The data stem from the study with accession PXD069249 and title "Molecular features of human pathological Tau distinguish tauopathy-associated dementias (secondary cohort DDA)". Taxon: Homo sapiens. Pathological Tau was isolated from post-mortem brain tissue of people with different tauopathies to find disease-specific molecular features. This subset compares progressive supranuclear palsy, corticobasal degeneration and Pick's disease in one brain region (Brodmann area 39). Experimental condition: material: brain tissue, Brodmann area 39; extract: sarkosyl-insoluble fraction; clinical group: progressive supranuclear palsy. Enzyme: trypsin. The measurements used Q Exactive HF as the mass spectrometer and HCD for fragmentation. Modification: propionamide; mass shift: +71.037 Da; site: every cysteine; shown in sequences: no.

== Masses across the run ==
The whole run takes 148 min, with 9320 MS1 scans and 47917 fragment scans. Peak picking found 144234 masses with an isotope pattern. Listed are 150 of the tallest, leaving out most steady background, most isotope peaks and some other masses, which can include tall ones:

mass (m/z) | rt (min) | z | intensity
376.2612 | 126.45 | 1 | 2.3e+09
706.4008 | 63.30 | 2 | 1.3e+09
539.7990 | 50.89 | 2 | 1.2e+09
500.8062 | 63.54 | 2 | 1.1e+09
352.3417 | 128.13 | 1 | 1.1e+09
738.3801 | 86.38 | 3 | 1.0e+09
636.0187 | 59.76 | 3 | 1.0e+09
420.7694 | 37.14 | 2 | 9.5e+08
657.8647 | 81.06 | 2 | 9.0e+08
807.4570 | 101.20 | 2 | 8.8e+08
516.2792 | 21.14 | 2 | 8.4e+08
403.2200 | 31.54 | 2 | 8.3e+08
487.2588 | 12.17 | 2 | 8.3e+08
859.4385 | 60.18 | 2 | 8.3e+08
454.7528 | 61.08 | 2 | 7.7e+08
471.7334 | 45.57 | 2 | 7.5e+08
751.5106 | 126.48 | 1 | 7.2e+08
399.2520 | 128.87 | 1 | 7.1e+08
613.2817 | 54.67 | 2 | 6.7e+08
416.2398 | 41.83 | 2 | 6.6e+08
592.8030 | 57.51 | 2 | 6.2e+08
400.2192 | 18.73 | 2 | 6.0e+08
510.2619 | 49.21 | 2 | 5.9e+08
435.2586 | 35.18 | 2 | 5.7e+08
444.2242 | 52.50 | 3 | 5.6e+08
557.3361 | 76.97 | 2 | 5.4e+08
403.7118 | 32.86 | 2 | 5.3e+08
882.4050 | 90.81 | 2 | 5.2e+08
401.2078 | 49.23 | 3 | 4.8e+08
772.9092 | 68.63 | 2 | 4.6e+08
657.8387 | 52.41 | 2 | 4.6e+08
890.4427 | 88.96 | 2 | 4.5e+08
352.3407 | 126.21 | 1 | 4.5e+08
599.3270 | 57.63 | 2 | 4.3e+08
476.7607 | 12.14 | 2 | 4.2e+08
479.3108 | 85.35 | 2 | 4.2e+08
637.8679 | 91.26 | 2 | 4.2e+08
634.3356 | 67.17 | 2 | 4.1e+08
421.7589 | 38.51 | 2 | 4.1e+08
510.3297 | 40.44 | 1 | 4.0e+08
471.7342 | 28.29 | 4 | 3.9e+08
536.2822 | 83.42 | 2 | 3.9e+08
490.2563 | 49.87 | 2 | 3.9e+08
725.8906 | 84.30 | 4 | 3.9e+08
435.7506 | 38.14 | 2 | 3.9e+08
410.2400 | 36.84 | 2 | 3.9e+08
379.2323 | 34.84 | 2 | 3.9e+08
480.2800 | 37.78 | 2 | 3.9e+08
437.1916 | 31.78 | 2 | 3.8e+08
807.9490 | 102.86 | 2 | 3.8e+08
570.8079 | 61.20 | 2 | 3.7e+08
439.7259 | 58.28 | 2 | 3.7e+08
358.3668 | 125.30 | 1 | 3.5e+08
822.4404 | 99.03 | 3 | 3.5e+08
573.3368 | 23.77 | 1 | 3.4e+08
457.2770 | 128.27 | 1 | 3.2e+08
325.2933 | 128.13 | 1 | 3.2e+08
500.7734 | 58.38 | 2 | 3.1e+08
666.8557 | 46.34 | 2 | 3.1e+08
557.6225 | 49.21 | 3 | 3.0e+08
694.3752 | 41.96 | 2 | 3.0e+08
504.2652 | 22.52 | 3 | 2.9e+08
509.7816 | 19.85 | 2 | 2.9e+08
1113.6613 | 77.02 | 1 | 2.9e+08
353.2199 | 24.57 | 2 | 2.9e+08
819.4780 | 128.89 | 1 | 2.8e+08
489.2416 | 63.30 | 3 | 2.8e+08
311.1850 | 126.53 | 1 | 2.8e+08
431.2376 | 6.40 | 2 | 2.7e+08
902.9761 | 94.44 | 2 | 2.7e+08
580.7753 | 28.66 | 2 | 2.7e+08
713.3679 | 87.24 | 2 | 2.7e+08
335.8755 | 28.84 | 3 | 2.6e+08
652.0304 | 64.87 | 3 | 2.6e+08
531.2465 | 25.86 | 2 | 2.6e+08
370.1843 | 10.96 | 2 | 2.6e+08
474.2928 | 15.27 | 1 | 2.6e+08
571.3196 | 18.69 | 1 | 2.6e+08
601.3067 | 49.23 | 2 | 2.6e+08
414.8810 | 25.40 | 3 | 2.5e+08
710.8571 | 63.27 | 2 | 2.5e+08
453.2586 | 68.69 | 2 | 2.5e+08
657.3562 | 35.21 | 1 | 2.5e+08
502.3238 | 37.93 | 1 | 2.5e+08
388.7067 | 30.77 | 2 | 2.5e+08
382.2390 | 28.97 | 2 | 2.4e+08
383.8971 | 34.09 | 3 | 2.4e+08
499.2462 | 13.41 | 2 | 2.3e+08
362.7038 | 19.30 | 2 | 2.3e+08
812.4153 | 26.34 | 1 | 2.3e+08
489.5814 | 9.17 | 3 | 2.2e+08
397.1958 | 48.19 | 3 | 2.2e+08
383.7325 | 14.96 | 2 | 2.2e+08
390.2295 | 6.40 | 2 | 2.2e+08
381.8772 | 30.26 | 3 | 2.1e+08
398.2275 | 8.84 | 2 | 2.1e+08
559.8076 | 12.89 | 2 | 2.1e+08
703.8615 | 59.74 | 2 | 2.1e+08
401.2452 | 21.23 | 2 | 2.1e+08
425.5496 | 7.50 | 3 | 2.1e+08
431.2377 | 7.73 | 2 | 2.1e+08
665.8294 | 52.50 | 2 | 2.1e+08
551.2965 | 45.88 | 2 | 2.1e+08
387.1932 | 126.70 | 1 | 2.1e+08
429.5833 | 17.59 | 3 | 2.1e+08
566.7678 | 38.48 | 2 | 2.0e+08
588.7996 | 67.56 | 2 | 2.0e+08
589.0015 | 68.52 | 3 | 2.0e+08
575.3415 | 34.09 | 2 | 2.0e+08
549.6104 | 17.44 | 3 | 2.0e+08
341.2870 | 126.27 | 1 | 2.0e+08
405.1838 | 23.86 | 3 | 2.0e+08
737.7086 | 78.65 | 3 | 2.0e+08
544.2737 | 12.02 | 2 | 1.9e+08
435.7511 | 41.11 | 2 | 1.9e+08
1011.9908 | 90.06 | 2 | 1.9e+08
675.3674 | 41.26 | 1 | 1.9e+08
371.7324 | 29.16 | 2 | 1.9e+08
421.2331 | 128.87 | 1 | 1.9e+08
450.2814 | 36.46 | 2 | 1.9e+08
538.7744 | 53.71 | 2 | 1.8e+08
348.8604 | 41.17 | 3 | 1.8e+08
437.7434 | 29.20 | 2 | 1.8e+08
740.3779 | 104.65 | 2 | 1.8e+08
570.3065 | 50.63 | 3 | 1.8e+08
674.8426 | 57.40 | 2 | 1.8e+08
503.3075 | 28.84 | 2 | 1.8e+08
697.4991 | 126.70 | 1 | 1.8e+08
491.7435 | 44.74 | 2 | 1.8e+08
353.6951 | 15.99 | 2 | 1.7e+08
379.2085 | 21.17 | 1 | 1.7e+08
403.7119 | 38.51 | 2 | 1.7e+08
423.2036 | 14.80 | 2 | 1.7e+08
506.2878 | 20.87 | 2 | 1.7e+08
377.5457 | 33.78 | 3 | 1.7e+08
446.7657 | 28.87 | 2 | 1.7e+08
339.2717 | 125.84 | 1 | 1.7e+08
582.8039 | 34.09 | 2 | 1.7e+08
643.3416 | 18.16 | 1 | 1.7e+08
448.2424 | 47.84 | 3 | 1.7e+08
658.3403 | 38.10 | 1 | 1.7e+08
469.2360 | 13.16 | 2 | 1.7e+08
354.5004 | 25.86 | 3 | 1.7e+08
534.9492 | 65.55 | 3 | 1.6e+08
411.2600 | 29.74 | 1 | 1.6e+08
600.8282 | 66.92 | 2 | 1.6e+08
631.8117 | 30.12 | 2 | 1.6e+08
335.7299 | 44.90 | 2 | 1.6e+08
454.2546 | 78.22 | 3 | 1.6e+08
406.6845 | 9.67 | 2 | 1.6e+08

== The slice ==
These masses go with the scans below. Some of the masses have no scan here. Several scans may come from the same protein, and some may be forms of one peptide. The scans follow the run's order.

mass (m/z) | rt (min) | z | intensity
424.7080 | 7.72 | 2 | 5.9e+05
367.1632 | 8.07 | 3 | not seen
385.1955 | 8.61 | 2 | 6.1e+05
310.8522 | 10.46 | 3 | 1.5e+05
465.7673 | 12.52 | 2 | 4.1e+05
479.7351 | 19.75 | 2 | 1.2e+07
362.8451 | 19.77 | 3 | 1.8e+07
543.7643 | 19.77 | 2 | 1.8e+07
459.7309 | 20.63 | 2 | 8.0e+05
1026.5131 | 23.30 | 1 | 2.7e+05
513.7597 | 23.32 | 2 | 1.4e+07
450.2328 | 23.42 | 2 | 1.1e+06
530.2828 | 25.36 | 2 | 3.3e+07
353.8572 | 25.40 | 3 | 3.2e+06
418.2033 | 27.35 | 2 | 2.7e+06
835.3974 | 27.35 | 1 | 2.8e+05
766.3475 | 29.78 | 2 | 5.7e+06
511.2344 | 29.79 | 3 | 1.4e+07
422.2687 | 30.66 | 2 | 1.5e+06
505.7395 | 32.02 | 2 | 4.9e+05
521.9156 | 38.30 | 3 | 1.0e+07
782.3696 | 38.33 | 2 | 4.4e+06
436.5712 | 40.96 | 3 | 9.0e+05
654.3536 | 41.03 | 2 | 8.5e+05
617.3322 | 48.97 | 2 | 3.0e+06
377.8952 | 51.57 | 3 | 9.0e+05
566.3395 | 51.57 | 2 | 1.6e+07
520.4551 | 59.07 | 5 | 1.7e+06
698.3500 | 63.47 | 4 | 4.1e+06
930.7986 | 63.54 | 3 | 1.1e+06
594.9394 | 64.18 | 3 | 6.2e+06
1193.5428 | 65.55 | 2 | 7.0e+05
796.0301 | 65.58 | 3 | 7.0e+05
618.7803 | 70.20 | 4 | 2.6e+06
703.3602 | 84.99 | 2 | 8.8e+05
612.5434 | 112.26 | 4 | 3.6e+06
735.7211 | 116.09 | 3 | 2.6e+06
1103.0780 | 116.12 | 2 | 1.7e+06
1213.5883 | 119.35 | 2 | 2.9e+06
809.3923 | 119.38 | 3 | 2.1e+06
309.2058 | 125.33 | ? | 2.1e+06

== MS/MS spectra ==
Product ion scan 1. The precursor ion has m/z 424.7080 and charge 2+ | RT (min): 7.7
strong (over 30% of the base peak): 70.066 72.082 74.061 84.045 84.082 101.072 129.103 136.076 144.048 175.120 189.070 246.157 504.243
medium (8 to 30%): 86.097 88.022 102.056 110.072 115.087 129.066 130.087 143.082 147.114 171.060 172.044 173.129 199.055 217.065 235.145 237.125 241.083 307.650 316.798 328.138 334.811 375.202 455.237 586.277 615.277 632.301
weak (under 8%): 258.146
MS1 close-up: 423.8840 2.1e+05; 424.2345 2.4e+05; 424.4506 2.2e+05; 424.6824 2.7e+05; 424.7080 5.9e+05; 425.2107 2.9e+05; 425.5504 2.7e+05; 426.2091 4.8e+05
Candidates:
- VYMGHGGK [0.65]
Explained peaks: [(72.08, "imm(V)"), (84.08, "imm(K-17)"), (110.07, "imm(H)"), (129.10, "y1-18"), (130.09, "y1-17"), (136.08, "imm(Y)"), (147.11, "y1"), (235.15, "a2"), (455.24, "y5"), (586.28, "y6")]

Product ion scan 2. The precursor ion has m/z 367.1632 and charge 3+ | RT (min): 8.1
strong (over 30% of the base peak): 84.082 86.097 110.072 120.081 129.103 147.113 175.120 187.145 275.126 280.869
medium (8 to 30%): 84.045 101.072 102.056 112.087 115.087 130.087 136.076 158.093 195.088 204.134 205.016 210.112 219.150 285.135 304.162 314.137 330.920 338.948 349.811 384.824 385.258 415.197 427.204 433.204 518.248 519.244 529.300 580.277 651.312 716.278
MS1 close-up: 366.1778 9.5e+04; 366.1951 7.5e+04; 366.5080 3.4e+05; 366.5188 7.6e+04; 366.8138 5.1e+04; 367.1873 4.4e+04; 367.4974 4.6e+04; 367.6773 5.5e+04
Candidates:
- HFVCDHDR [0.98]
Explained peaks: [(110.07, "imm(H)"), (112.09, "imm(R-17)"), (120.08, "imm(F)"), (158.09, "y1-17"), (175.12, "y1"), (285.14, "b2"), (427.20, "y3"), (716.28, "y5")]

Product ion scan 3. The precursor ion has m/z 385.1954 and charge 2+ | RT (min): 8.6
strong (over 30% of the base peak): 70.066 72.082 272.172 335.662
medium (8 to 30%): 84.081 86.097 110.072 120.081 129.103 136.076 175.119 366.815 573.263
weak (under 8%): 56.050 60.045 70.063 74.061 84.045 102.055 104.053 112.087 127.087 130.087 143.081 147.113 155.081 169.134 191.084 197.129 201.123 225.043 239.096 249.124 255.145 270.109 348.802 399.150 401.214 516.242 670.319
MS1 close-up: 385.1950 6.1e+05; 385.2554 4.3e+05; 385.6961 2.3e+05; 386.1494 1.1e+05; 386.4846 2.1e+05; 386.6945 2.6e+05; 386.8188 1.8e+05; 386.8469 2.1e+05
Candidates:
- VPGDEPR [0.99]
Explained peaks: [(70.07, "imm(P)"), (72.08, "imm(V)"), (84.05, "imm(E-18)"), (102.06, "imm(E)"), (112.09, "imm(R-17)"), (127.09, "internal-PG-28"), (155.08, "internal-PG"), (169.13, "a2"), (175.12, "y1"), (197.13, "b2"), (255.15, "y2-17"), (270.11, "internal-PGD"), (272.17, "y2"), (335.66, "y6^2+"), (399.15, "internal-PGDE"), (401.21, "y3"), (516.24, "y4"), (573.26, "y5"), (670.32, "y6")]

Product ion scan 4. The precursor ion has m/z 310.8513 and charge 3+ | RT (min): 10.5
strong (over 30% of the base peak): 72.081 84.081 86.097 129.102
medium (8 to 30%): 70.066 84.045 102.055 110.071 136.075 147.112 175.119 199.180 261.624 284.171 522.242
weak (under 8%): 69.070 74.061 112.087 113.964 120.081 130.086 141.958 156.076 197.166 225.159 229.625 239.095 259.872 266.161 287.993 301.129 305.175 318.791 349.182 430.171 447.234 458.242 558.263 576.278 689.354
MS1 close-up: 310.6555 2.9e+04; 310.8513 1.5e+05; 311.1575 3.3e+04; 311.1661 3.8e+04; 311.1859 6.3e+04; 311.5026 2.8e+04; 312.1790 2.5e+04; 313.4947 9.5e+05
Candidates:
- KLIEYHK [0.99]
Explained peaks: [(74.06, "y1^2+"), (84.05, "imm(E-18)"), (84.08, "imm(K-17)"), (86.10, "imm(L/I)"), (102.06, "imm(E)"), (110.07, "imm(H)"), (129.10, "y1-18"), (130.09, "y1-17"), (136.08, "imm(Y)"), (147.11, "y1"), (225.16, "b2-17"), (266.16, "y2-18"), (284.17, "y2"), (305.18, "prec-17^3+"), (430.17, "internal-EYH"), (447.23, "y3"), (558.26, "y4-18"), (576.28, "y4"), (689.35, "y5")]

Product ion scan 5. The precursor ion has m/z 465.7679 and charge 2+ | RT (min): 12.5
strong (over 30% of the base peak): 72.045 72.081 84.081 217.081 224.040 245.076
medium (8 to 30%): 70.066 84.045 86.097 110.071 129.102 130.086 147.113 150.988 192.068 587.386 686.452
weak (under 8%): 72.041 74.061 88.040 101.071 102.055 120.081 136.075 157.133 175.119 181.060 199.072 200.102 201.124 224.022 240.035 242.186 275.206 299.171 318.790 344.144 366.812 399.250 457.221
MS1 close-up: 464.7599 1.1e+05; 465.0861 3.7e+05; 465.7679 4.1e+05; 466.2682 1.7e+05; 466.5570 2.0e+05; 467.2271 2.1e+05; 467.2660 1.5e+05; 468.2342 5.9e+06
Candidates:
- EDVLQKAK [0.95]
Explained peaks: [(72.08, "imm(V)"), (84.05, "imm(E-18)"), (84.08, "imm(K-17)"), (86.10, "imm(L/I)"), (88.04, "imm(D)"), (101.07, "imm(Q)"), (102.06, "a1"), (129.10, "y1-18"), (130.09, "y1-17"), (147.11, "y1"), (201.12, "y2-17"), (217.08, "a2"), (245.08, "b2"), (344.14, "b3"), (587.39, "y5"), (686.45, "y6")]

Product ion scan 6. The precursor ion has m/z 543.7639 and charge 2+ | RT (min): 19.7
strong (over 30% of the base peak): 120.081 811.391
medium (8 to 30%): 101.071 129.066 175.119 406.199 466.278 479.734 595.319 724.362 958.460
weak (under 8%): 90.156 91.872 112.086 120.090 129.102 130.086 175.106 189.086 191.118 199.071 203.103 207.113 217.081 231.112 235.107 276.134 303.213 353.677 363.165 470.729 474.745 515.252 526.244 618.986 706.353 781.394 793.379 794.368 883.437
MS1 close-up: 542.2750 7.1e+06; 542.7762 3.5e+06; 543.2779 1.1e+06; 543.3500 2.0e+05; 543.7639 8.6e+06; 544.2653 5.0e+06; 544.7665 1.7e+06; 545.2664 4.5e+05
Candidates:
- GAFSEEYKR [0.99]
Explained peaks: [(101.07, "a2"), (112.09, "imm(R-17)"), (120.08, "imm(F)"), (129.07, "b2"), (175.12, "y1"), (189.09, "internal-SE-28"), (199.07, "internal-SE-18"), (207.11, "internal-FS-28"), (217.08, "internal-SE"), (235.11, "internal-FS"), (276.13, "b3"), (303.21, "y2"), (353.68, "y5-18^2+"), (363.17, "b4"), (406.20, "y6^2+"), (466.28, "y3"), (470.73, "y7-18^2+"), (479.73, "y7^2+"), (515.25, "y8^2+"), (595.32, "y4"), (706.35, "y5-18"), (724.36, "y5"), (793.38, "y6-18"), (794.37, "y6-17"), (811.39, "y6"), (958.46, "y7")]

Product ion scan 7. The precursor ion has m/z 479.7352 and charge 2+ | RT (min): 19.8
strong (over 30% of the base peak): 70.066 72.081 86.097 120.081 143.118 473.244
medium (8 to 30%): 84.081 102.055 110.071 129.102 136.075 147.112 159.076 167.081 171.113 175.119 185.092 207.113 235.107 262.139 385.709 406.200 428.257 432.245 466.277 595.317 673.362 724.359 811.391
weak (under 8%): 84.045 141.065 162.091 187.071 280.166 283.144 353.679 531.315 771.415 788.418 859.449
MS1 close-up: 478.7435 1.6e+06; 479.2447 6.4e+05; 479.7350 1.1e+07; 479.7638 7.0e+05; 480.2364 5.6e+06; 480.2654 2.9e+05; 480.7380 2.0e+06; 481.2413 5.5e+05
Compared with scan 6, the neutral mass is about 128.06 Da lighter. The two peak together, so the shorter may have broken off the longer in the ion source. Recurring here: that scan's y1, y3, y4, y5, y6 and y6^2+. Shifted by that mass: that scan's b4 to 235.11 (b2 here).
Candidates:
- FSEEYKR [0.98]
Explained peaks: [(84.05, "imm(E-18)"), (84.08, "imm(K-17)"), (102.06, "imm(E)"), (120.08, "imm(F)"), (136.08, "imm(Y)"), (175.12, "y1"), (207.11, "a2"), (235.11, "b2"), (353.68, "y5-18^2+"), (406.20, "y6^2+"), (466.28, "y3"), (595.32, "y4"), (724.36, "y5"), (811.39, "y6")]

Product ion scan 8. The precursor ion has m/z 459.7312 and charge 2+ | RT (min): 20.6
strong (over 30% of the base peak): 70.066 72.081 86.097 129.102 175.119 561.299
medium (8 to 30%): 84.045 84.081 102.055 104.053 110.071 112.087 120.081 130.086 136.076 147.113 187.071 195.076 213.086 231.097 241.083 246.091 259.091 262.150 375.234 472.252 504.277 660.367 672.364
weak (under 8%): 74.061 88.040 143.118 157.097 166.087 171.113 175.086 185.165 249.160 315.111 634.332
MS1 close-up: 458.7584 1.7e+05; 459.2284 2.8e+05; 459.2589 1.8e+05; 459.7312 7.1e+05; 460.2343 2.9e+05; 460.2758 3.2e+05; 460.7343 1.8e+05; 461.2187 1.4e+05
Candidates:
- EEVGELSR [0.99]
Explained peaks: [(72.08, "imm(V)"), (84.05, "imm(E-18)"), (86.10, "imm(L/I)"), (102.06, "a1"), (112.09, "imm(R-17)"), (129.10, "internal-VG-28"), (157.10, "internal-VG"), (175.12, "y1"), (187.07, "internal-GE"), (231.10, "a2"), (241.08, "b2-18"), (259.09, "b2"), (262.15, "y2"), (375.23, "y3"), (504.28, "y4"), (561.30, "y5"), (660.37, "y6")]

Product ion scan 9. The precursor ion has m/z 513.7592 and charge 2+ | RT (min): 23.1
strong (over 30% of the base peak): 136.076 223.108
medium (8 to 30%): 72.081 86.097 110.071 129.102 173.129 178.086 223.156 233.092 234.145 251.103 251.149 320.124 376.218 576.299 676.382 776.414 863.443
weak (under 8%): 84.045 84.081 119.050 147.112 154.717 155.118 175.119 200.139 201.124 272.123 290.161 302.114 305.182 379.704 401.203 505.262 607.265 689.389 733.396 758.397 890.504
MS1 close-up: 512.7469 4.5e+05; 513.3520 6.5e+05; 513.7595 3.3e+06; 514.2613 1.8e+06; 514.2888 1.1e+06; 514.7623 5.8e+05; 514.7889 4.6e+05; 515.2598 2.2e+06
Candidates:
- YSSLAEAASK [0.99]
Explained peaks: [(84.05, "imm(E-18)"), (84.08, "imm(K-17)"), (86.10, "imm(L/I)"), (129.10, "y1-18"), (136.08, "imm(Y)"), (147.11, "y1"), (173.13, "internal-SL-28"), (201.12, "internal-SL"), (223.11, "a2"), (233.09, "b2-18"), (234.15, "y2"), (251.10, "b2"), (272.12, "internal-AEA"), (305.18, "y3"), (320.12, "b3-18"), (376.22, "y4"), (379.70, "y8-18^2+"), (401.20, "internal-SLAE"), (505.26, "y5"), (576.30, "y6"), (689.39, "y7"), (758.40, "y8-18"), (776.41, "y8"), (863.44, "y9")]

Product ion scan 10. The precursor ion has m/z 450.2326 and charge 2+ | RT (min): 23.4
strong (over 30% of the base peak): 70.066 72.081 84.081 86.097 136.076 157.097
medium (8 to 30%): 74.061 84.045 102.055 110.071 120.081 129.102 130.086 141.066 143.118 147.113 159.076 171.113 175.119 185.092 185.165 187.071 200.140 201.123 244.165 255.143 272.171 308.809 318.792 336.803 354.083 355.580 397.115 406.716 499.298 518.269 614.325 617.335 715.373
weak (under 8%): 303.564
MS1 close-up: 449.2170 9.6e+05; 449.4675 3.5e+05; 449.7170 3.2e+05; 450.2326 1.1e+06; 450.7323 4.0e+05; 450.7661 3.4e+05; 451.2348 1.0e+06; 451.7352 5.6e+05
Candidates:
- SPTDNLPR [0.99]
Explained peaks: [(70.07, "imm(P)"), (74.06, "imm(T)"), (86.10, "imm(L/I)"), (157.10, "a2"), (175.12, "y1"), (185.09, "b2"), (255.14, "y2-17"), (272.17, "y2"), (406.72, "y7^2+"), (499.30, "y4"), (614.33, "y5"), (715.37, "y6")]

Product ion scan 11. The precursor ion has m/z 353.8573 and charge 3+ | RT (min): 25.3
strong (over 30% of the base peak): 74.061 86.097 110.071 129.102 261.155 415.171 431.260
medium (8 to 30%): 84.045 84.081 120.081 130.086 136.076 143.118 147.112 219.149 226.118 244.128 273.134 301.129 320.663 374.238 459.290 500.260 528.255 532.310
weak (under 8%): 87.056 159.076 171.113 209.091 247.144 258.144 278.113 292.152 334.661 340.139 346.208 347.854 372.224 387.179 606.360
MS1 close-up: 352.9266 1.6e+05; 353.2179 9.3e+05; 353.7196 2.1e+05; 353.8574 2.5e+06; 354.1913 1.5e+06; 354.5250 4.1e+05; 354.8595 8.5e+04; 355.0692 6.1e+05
Candidates:
- HYGGLTGLNK [0.99]
Explained peaks: [(74.06, "y1^2+"), (84.08, "imm(K-17)"), (86.10, "imm(L/I)"), (87.06, "imm(N)"), (110.07, "imm(H)"), (129.10, "y1-18"), (130.09, "y1-17"), (136.08, "imm(Y)"), (143.12, "internal-GL-28"), (147.11, "y1"), (159.08, "internal-TG"), (171.11, "internal-GL"), (244.13, "y2-17"), (258.14, "y5-17^2+"), (261.16, "y2"), (273.13, "a2"), (278.11, "internal-YGG"), (301.13, "b2"), (334.66, "b7-18^2+"), (340.14, "b3-18"), (347.85, "prec-18^3+"), (374.24, "y3"), (387.18, "a4"), (415.17, "b4"), (431.26, "y4"), (500.26, "a5"), (528.26, "b5"), (532.31, "y5")]

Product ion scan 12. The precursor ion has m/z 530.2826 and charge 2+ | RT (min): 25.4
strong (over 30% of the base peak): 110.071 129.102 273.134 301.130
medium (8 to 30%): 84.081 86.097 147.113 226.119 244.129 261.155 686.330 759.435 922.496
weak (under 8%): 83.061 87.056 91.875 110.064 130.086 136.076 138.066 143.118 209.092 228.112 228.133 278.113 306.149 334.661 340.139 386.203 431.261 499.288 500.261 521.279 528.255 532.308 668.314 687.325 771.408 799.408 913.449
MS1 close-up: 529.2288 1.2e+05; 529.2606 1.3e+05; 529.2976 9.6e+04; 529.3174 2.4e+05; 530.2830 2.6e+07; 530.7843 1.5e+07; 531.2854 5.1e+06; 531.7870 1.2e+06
Same neutral mass as scan 11, in a different charge state and at about the same time. Recurring here: scan 11's b2, b5, y1, y2, y4 and y5.
Candidates:
- HYGGLTGLNK [0.99]
Explained peaks: [(84.08, "imm(K-17)"), (86.10, "imm(L/I)"), (87.06, "imm(N)"), (110.07, "imm(H)"), (129.10, "y1-18"), (130.09, "y1-17"), (136.08, "imm(Y)"), (147.11, "y1"), (228.13, "internal-LN"), (244.13, "y2-17"), (261.16, "y2"), (273.13, "a2"), (278.11, "internal-YGG"), (301.13, "b2"), (306.15, "b6-18^2+"), (334.66, "b7-18^2+"), (340.14, "b3-18"), (386.20, "internal-TGLN"), (431.26, "y4"), (500.26, "a5"), (521.28, "prec-18^2+"), (528.26, "b5"), (532.31, "y5"), (668.31, "b7-18"), (686.33, "b7"), (759.44, "y8"), (799.41, "b8"), (913.45, "b9"), (922.50, "y9")]

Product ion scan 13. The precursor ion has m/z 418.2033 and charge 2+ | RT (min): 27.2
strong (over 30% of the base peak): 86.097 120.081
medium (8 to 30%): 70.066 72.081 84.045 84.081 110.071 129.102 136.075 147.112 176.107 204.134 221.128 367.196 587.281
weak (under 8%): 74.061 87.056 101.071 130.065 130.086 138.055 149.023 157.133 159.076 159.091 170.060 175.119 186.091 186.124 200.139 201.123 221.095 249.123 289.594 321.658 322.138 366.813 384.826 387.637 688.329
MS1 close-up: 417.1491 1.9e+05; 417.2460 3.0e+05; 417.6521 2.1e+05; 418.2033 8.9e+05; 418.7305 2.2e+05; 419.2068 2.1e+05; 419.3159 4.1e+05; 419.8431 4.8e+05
Candidates:
- FTGYYGK [0.98]
Explained peaks: [(74.06, "imm(T)"), (84.08, "imm(K-17)"), (120.08, "imm(F)"), (129.10, "y1-18"), (130.09, "y1-17"), (136.08, "imm(Y)"), (147.11, "y1"), (159.08, "internal-TG"), (186.12, "y2-18"), (204.13, "y2"), (221.13, "a2"), (249.12, "b2"), (322.14, "internal-TGY"), (367.20, "y3"), (587.28, "y5"), (688.33, "y6")]

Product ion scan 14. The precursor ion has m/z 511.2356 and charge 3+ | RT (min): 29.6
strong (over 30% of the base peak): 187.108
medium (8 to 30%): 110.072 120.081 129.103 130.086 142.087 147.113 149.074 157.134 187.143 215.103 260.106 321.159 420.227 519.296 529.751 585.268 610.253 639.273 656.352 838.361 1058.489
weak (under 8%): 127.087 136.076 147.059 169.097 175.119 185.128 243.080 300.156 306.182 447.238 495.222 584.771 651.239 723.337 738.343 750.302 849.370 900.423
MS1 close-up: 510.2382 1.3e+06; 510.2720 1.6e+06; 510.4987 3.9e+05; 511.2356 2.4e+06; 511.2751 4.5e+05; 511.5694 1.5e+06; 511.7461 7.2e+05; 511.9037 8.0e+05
Candidates:
- DVMQGTDEHVVCK [0.99]
Explained peaks: [(110.07, "imm(H)"), (129.10, "y1-18"), (130.09, "y1-17"), (147.11, "y1"), (187.11, "a2"), (215.10, "b2"), (260.11, "internal-MQ"), (321.16, "y2"), (420.23, "y3"), (519.30, "y4"), (529.75, "y9^2+"), (584.77, "y10-18^2+"), (585.27, "y10-17^2+"), (656.35, "y5"), (900.42, "y7"), (1058.49, "y9")]

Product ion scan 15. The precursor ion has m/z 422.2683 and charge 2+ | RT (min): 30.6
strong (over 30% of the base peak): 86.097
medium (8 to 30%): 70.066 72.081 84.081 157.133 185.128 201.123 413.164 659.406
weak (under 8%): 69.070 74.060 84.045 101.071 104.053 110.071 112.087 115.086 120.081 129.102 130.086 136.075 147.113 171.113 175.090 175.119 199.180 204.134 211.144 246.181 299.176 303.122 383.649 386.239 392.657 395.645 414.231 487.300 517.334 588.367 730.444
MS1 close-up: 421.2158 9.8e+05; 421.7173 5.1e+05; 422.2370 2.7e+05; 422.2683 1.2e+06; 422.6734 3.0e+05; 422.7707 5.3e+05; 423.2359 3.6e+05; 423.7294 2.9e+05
Candidates:
- LAAALSGIK [0.90]
Explained peaks: [(84.08, "imm(K-17)"), (86.10, "imm(L/I)"), (129.10, "y1-18"), (130.09, "y1-17"), (147.11, "y1"), (157.13, "a2"), (171.11, "internal-GI"), (185.13, "b2"), (201.12, "internal-LS"), (386.24, "y4-18"), (517.33, "y5"), (588.37, "y6"), (659.41, "y7"), (730.44, "y8")]

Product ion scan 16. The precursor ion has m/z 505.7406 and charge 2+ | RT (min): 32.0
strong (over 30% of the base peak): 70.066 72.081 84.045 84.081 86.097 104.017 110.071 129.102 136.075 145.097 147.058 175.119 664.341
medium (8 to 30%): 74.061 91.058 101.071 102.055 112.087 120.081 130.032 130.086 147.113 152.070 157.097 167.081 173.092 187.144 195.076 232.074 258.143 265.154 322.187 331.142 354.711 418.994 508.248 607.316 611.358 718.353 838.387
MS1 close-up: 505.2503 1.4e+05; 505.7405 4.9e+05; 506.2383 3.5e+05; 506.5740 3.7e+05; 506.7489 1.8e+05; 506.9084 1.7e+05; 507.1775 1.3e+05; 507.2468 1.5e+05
Candidates:
- TACGVGEFR [0.99]
Explained peaks: [(72.08, "imm(V)"), (74.06, "a1"), (84.05, "imm(E-18)"), (102.06, "imm(E)"), (112.09, "imm(R-17)"), (120.08, "imm(F)"), (145.10, "a2"), (173.09, "b2"), (175.12, "y1"), (322.19, "y2"), (331.14, "internal-CGV"), (508.25, "y4"), (607.32, "y5"), (664.34, "y6"), (838.39, "y7")]

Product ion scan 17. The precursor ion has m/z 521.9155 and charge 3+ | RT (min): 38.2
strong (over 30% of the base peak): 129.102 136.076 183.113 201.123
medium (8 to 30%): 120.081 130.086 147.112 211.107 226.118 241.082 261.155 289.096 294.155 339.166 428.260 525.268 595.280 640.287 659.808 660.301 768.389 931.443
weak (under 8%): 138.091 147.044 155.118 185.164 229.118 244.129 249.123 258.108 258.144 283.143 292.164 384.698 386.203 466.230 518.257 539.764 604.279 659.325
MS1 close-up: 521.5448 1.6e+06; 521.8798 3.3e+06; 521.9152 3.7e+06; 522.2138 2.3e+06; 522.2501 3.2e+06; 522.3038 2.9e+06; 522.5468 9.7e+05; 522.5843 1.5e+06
Candidates:
- EVQEFYKDTYNK [0.99]
Explained peaks: [(120.08, "imm(F)"), (129.10, "y1-18"), (130.09, "y1-17"), (136.08, "imm(Y)"), (147.11, "y1"), (201.12, "a2"), (211.11, "b2-18"), (229.12, "b2"), (244.13, "y2-17"), (258.11, "internal-QE"), (261.16, "y2"), (292.16, "internal-YK"), (339.17, "b3-18"), (384.70, "y6^2+"), (466.23, "y7^2+"), (525.27, "y4"), (539.76, "y8^2+"), (595.28, "y9-18^2+"), (604.28, "y9^2+"), (640.29, "y5"), (659.81, "y10-17^2+"), (768.39, "y6"), (931.44, "y7")]

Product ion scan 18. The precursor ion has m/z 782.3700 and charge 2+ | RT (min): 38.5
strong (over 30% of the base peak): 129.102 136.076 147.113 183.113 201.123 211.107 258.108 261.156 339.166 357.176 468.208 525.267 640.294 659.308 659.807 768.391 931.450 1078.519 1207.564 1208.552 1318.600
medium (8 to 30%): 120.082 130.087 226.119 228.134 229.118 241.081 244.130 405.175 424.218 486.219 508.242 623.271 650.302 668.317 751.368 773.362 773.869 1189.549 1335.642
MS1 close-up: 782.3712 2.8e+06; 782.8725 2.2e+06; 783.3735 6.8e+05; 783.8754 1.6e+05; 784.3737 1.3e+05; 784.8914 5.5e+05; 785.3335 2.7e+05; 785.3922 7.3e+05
Same neutral mass as scan 17, in a different charge state and at about the same time. Recurring here: that scan's b2, y1, y2, y4, y5, y6 and y7.
Candidates:
- EVQEFYKDTYNK [0.99]
Explained peaks: [(120.08, "imm(F)"), (129.10, "y1-18"), (130.09, "y1-17"), (136.08, "imm(Y)"), (147.11, "y1"), (201.12, "a2"), (211.11, "b2-18"), (228.13, "internal-VQ"), (229.12, "b2"), (244.13, "y2-17"), (258.11, "internal-QE"), (261.16, "y2"), (339.17, "b3-18"), (357.18, "b3"), (405.18, "internal-QEF"), (424.22, "y3"), (468.21, "b4-18"), (486.22, "b4"), (508.24, "y4-17"), (525.27, "y4"), (623.27, "y5-17"), (640.29, "y5"), (659.31, "y10-18^2+"), (659.81, "y10-17^2+"), (668.32, "y10^2+"), (751.37, "y6-17"), (768.39, "y6"), (773.36, "prec-18^2+"), (773.87, "prec-18^2+ isotope"), (931.45, "y7"), (1078.52, "y8"), (1189.55, "y9-18"), (1207.56, "y9"), (1318.60, "y10-17")]

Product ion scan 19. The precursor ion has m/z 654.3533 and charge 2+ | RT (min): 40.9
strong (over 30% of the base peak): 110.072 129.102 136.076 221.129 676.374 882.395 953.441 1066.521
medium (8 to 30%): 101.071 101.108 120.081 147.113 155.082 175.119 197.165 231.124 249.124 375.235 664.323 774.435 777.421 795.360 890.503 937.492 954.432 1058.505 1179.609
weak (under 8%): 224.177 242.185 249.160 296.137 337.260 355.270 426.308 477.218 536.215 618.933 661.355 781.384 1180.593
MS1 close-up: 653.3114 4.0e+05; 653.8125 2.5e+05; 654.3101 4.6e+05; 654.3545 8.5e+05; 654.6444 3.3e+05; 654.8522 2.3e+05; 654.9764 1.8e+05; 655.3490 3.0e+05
Candidates:
- KLIASMSSDSLR [0.99]
Explained peaks: [(101.11, "a1"), (175.12, "y1"), (224.18, "b2-18"), (242.19, "b2"), (337.26, "b3-18"), (355.27, "b3"), (375.24, "y3"), (426.31, "b4"), (477.22, "y9^2+"), (664.32, "y6"), (795.36, "y7"), (882.40, "y8"), (953.44, "y9"), (1066.52, "y10"), (1179.61, "y11")]

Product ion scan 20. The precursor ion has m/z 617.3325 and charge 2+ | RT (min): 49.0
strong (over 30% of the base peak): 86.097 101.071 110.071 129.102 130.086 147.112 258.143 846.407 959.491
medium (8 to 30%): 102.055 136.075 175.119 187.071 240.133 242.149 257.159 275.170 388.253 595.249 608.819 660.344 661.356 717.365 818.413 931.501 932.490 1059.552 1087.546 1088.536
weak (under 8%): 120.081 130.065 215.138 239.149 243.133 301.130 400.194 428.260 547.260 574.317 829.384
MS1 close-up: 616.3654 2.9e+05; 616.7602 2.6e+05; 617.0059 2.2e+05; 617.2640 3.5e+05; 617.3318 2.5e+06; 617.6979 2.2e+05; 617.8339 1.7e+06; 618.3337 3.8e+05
Candidates:
- RNEFLGELQK [0.99]
Explained peaks: [(86.10, "imm(L/I)"), (101.07, "imm(Q)"), (102.06, "imm(E)"), (120.08, "imm(F)"), (129.10, "y1-18"), (130.09, "y1-17"), (147.11, "y1"), (187.07, "internal-GE"), (215.14, "internal-EL-28"), (242.15, "internal-LQ"), (243.13, "internal-EL"), (257.16, "y2-18"), (258.14, "y2-17"), (275.17, "y2"), (388.25, "y3"), (400.19, "b3"), (547.26, "b4"), (574.32, "y5"), (608.82, "prec-17^2+"), (660.34, "b5"), (717.37, "b6"), (818.41, "a7"), (829.38, "b7-17"), (846.41, "b7"), (931.50, "a8"), (959.49, "b8"), (1059.55, "y9-18"), (1087.55, "b9")]

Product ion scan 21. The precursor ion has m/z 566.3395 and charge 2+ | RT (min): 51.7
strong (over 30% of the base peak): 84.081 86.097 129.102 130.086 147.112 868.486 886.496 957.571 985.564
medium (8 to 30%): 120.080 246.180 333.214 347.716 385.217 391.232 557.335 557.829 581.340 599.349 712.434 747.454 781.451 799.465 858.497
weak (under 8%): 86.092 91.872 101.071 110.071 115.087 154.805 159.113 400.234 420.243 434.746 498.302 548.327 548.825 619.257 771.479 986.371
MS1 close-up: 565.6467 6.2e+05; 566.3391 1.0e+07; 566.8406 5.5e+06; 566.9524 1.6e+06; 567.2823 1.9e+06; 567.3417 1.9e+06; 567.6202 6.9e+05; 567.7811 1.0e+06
Candidates:
- RIDITLSSVK [0.99]
Explained peaks: [(84.08, "imm(K-17)"), (86.10, "imm(L/I)"), (129.10, "y1-18"), (130.09, "y1-17"), (147.11, "y1"), (246.18, "y2"), (333.21, "y3"), (347.72, "b6-18^2+"), (385.22, "b3"), (391.23, "b7-18^2+"), (400.23, "b7^2+"), (420.24, "y4"), (434.75, "b8-18^2+"), (498.30, "b4"), (557.34, "prec-18^2+"), (557.83, "prec-17^2+"), (581.34, "b5-18"), (599.35, "b5"), (712.43, "b6"), (747.45, "y7"), (781.45, "b7-18"), (799.47, "b7"), (858.50, "a8"), (868.49, "b8-18"), (886.50, "b8"), (957.57, "a9"), (985.56, "b9")]

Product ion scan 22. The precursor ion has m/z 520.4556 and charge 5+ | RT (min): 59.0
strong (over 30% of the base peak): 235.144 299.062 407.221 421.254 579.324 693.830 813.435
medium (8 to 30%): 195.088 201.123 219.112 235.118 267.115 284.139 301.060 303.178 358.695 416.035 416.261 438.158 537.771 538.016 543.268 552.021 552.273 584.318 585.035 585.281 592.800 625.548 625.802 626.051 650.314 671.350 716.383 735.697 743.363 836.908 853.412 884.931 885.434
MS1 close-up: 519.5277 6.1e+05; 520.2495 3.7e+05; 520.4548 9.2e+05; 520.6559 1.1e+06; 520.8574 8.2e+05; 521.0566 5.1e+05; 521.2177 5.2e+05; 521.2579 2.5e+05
Candidates:
- VYMGHGGKPWVSDFSHPHYLAGR [0.99]
Explained peaks: [(195.09, "internal-GH"), (235.12, "internal-HP"), (235.14, "a2"), (284.14, "internal-PW"), (303.18, "y3"), (358.70, "y6^2+"), (407.22, "y7^2+"), (416.26, "y4"), (579.32, "y5"), (592.80, "y10^2+"), (650.31, "b12^2+"), (693.83, "y12^2+"), (716.38, "y6"), (735.70, "y20^3+"), (743.36, "y13^2+"), (813.44, "y7"), (884.93, "y15^2+"), (885.43, "y15^2+ isotope")]

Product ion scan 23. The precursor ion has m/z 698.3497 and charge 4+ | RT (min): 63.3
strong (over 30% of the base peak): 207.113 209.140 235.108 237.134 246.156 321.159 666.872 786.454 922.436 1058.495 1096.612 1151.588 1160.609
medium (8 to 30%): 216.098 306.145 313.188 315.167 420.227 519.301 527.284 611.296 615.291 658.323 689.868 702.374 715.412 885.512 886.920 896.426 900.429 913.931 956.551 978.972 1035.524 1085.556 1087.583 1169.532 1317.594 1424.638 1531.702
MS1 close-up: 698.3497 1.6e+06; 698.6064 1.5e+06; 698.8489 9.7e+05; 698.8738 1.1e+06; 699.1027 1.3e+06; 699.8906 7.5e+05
Compared with scan 14, the neutral mass is about 1258.68 Da heavier. Shared peaks include that scan's y2, y3, y4, y7 and y9.
Candidates:
- YAATSQVLLPSKDVMQGTDEHVVCK [0.99]
Explained peaks: [(207.11, "a2"), (216.10, "internal-SQ"), (235.11, "b2"), (306.15, "b3"), (313.19, "internal-PSK"), (315.17, "internal-SQV"), (321.16, "y2"), (420.23, "y3"), (519.30, "y4"), (527.28, "internal-PSKDV"), (615.29, "y16^3+"), (658.32, "internal-PSKDVM"), (900.43, "y7"), (913.93, "y16-17^2+"), (922.44, "y16^2+"), (978.97, "y17^2+"), (1035.52, "y18^2+"), (1058.50, "y9"), (1169.53, "y10-17"), (1317.59, "y11"), (1531.70, "y13")]
Looks chimeric with: HVGM(ox)AVAGLLADAR [z=2] - b2 237.13, y2 246.16, b6 611.30, y7 715.41, y9 885.51, y10 956.55, b12 1151.59, y12 1160.61

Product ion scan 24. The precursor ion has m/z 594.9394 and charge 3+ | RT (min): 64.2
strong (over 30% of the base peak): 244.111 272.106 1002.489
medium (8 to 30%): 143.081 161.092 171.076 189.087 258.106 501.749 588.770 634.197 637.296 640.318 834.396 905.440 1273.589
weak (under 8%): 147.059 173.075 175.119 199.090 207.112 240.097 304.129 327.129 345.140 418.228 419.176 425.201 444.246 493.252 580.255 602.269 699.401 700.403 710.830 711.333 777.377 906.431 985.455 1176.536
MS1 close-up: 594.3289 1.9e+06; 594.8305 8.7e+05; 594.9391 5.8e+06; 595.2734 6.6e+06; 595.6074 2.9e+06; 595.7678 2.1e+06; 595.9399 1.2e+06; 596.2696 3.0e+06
Candidates:
- STSSFPCPAGHFNGFR [0.99]
Explained peaks: [(161.09, "a2"), (171.08, "b2-18"), (175.12, "y1"), (189.09, "b2"), (244.11, "internal-PC-28"), (258.11, "b3-18"), (272.11, "internal-PC"), (345.14, "b4-18"), (419.18, "internal-FPC"), (493.25, "y4"), (501.75, "y9^2+"), (580.26, "y10-17^2+"), (588.77, "y10^2+"), (637.30, "y11^2+"), (640.32, "y5"), (710.83, "y12^2+"), (777.38, "y6"), (834.40, "y7"), (905.44, "y8"), (985.46, "y9-17"), (1002.49, "y9"), (1176.54, "y10"), (1273.59, "y11")]

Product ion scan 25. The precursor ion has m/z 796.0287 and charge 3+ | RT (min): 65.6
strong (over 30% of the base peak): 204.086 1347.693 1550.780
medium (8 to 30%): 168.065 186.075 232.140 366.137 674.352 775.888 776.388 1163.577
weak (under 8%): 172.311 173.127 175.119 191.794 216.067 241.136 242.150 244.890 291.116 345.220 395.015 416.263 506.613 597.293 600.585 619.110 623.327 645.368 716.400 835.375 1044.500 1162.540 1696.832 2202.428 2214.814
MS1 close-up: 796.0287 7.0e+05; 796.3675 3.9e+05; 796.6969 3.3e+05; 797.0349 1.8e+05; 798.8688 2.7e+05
Candidates:
- ALGFEN(HexNAc2Hex3Fuc1)ATQALGR [0.90]
Explained peaks: [(168.07, "oxonium HexNAc-2H2O"), (175.12, "y1"), (186.08, "oxonium HexNAc-H2O"), (204.09, "oxonium HexNAc"), (232.14, "y2"), (242.15, "b3"), (345.22, "y3"), (366.14, "oxonium HexHexNAc"), (416.26, "y4"), (645.37, "y6"), (674.35, "Y0^2+"), (716.40, "y7"), (775.89, "Y1^2+"), (776.39, "Y1^2+ isotope"), (1163.58, "y11"), (1347.69, "Y0"), (1550.78, "Y1"), (1696.83, "Y1+Fuc")]

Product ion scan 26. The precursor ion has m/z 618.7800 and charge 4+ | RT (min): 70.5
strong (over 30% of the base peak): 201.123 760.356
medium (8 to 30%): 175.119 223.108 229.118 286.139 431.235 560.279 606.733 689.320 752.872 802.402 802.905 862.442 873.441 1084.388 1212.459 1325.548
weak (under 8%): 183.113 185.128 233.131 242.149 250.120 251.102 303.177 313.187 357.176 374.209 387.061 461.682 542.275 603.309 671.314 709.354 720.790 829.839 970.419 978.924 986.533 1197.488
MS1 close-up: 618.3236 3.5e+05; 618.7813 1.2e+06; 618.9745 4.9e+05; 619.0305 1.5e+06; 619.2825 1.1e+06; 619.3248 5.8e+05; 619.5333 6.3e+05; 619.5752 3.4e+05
Candidates: unknown

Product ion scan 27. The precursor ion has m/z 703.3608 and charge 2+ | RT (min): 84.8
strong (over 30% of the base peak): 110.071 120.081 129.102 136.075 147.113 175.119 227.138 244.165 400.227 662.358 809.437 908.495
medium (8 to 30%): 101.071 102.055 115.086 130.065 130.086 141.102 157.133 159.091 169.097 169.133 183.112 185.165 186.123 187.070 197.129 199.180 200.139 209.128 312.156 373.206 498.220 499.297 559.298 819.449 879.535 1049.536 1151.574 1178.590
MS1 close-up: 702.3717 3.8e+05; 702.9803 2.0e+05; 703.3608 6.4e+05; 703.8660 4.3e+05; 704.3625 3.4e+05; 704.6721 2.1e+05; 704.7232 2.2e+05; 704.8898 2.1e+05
Candidates:
- QVETELFPCLR [0.99]
Explained peaks: [(101.07, "a1"), (102.06, "imm(E)"), (120.08, "imm(F)"), (175.12, "y1"), (200.14, "a2"), (559.30, "y4"), (819.45, "y6"), (1049.54, "y8"), (1178.59, "y9")]

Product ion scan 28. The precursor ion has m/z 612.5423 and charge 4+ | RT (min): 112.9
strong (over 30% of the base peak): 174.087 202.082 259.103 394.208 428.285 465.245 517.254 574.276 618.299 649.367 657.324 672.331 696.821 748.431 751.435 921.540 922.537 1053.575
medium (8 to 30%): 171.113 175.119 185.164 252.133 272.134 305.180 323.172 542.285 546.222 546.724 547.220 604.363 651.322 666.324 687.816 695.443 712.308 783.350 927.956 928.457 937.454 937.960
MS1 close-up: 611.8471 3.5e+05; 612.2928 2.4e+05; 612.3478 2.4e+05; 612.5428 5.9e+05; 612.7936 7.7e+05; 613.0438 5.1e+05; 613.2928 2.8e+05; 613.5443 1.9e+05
Candidates: no reliable match

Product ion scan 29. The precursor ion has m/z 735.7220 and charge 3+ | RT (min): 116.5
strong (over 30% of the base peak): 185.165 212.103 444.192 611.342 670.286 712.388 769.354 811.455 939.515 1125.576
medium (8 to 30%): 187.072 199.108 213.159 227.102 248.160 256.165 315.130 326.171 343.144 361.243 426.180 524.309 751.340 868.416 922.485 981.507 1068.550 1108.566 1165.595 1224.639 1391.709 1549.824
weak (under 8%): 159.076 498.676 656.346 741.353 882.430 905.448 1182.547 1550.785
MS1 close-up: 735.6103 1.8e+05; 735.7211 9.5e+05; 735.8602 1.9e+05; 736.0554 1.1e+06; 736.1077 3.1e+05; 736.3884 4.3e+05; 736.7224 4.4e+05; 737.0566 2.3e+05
Candidates:
- LVPNMTPEVVGEQVTSYLTK [0.99]
Explained peaks: [(159.08, "internal-GE-28"), (185.17, "a2"), (187.07, "internal-GE"), (199.11, "internal-TP"), (212.10, "internal-PN"), (213.16, "b2"), (227.10, "internal-PE"), (248.16, "y2"), (256.17, "internal-VVG"), (315.13, "internal-GEQ"), (326.17, "internal-PEV"), (343.14, "internal-PNM"), (361.24, "y3"), (444.19, "internal-PNMT"), (524.31, "y4"), (611.34, "y5"), (656.35, "b6"), (670.29, "internal-PNMTPE"), (712.39, "y6"), (811.46, "y7"), (882.43, "b8"), (922.49, "y8-17"), (939.52, "y8"), (981.51, "b9"), (1068.55, "y9"), (1108.57, "y10-17"), (1125.58, "y10"), (1224.64, "y11"), (1549.82, "y14")]

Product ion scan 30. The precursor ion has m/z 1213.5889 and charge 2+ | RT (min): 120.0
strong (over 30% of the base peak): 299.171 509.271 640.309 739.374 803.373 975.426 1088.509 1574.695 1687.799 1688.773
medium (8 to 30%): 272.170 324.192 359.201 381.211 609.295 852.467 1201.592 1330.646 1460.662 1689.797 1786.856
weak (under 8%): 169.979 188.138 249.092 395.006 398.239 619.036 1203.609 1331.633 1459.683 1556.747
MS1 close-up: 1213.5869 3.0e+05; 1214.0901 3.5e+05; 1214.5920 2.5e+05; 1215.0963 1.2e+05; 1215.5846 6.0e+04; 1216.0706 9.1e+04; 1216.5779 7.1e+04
Candidates:
- (pyro)-QVLGQMVIDEELLGDGHSYSPR [0.99]
Explained peaks: [(272.17, "y2"), (299.17, "internal-LGQ"), (324.19, "b3"), (359.20, "y3"), (381.21, "b4"), (398.24, "internal-VLGQ"), (509.27, "b5"), (609.30, "y5"), (640.31, "b6"), (739.37, "b7"), (803.37, "y7"), (852.47, "b8"), (975.43, "y9"), (1088.51, "y10"), (1201.59, "y11"), (1330.65, "y12"), (1459.68, "y13"), (1574.70, "y14"), (1687.80, "y15"), (1786.86, "y16")]

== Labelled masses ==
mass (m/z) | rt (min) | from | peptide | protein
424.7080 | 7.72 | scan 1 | VYMGHGGK (uncertain) | CNDP2, if the peptide is right
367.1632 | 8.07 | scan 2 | HFVCDHDR | LRP1
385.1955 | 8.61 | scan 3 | VPGDEPR | CNP
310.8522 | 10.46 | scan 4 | KLIEYHK | GNPDA2
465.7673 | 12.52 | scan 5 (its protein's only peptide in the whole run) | EDVLQKAK | COL6A6 (rests on one peptide)
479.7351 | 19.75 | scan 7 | FSEEYKR | CNP
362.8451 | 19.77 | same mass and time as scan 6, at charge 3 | GAFSEEYKR | CNP
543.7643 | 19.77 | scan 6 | GAFSEEYKR | CNP
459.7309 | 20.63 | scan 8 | EEVGELSR | CNP
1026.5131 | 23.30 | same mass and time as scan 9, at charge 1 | YSSLAEAASK | CA1
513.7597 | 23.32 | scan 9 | YSSLAEAASK | CA1
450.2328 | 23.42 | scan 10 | SPTDNLPR | CNP
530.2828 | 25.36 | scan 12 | HYGGLTGLNK | PGAM1 (or a close relative)
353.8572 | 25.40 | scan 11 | HYGGLTGLNK | PGAM1 (or a close relative)
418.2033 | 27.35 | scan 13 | FTGYYGK | CNP
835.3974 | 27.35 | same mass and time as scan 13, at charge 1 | FTGYYGK | CNP
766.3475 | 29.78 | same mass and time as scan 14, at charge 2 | DVMQGTDEHVVCK | IGHM
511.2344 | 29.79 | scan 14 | DVMQGTDEHVVCK | IGHM
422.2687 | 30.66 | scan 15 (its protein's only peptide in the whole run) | LAAALSGIK | ERVK13-1 (rests on one peptide)
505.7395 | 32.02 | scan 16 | TACGVGEFR | LRP1
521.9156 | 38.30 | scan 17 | EVQEFYKDTYNK | CD9
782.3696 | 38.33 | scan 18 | EVQEFYKDTYNK | CD9
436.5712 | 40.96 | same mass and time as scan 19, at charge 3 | KLIASMSSDSLR | F13A1
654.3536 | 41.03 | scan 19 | KLIASMSSDSLR | F13A1
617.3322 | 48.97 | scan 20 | RNEFLGELQK | SEPTIN11 (or a close relative)
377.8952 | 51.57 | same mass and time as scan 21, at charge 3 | RIDITLSSVK | LGALS3BP
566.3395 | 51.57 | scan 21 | RIDITLSSVK | LGALS3BP
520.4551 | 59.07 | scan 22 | VYMGHGGKPWVSDFSHPHYLAGR | CNDP2
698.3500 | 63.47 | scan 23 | YAATSQVLLPSKDVMQGTDEHVVCK | IGHM
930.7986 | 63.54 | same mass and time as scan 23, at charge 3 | YAATSQVLLPSKDVMQGTDEHVVCK | IGHM
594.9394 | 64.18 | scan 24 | STSSFPCPAGHFNGFR | LGALS3BP
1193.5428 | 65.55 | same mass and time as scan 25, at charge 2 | ALGFEN(HexNAc2Hex3Fuc1)ATQALGR | LGALS3BP
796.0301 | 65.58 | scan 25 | ALGFEN(HexNAc2Hex3Fuc1)ATQALGR | LGALS3BP
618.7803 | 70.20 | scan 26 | unknown | -
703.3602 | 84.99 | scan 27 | QVETELFPCLR | AKR7A2 (or a close relative)
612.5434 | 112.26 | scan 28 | unknown | -
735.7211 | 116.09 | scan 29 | LVPNMTPEVVGEQVTSYLTK | CNDP2
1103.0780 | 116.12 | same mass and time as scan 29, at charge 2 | LVPNMTPEVVGEQVTSYLTK | CNDP2
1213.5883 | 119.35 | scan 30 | (pyro)-QVLGQMVIDEELLGDGHSYSPR | PSMB4
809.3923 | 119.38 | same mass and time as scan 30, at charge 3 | (pyro)-QVLGQMVIDEELLGDGHSYSPR | PSMB4
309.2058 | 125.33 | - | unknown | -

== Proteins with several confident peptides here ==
- Scans 2 and 16: 2 peptides of Prolow-density lipoprotein receptor-related protein 1 (LRP1, Q07954). These scans cover residues 2603-2611 and 2834-2841 of its 4544 residues.
- Scans 3, 6, 7, 8, 10 and 13: 6 peptides of 2',3'-cyclic-nucleotide 3'-phosphodiesterase (CNP, P09543). These scans cover residues 94-102, 227-233, 318-325, 362-369 and 394-400 of its 421 residues.
- Scans 14 and 23: 2 peptides of Immunoglobulin heavy constant mu (IGHM, P01871). These scans cover residues 65-89 of its 474 residues.
- Scans 21, 24 and 25: 3 peptides of Galectin-3-binding protein (LGALS3BP, Q08380). These scans cover residues 64-76, 216-225 and 555-570 of its 585 residues.
- Scans 22 and 29: 2 peptides of Cytosolic non-specific dipeptidase (CNDP2, Q96KP4). These scans cover residues 344-363 and 376-398 of its 475 residues. Scan 1 may belong here too.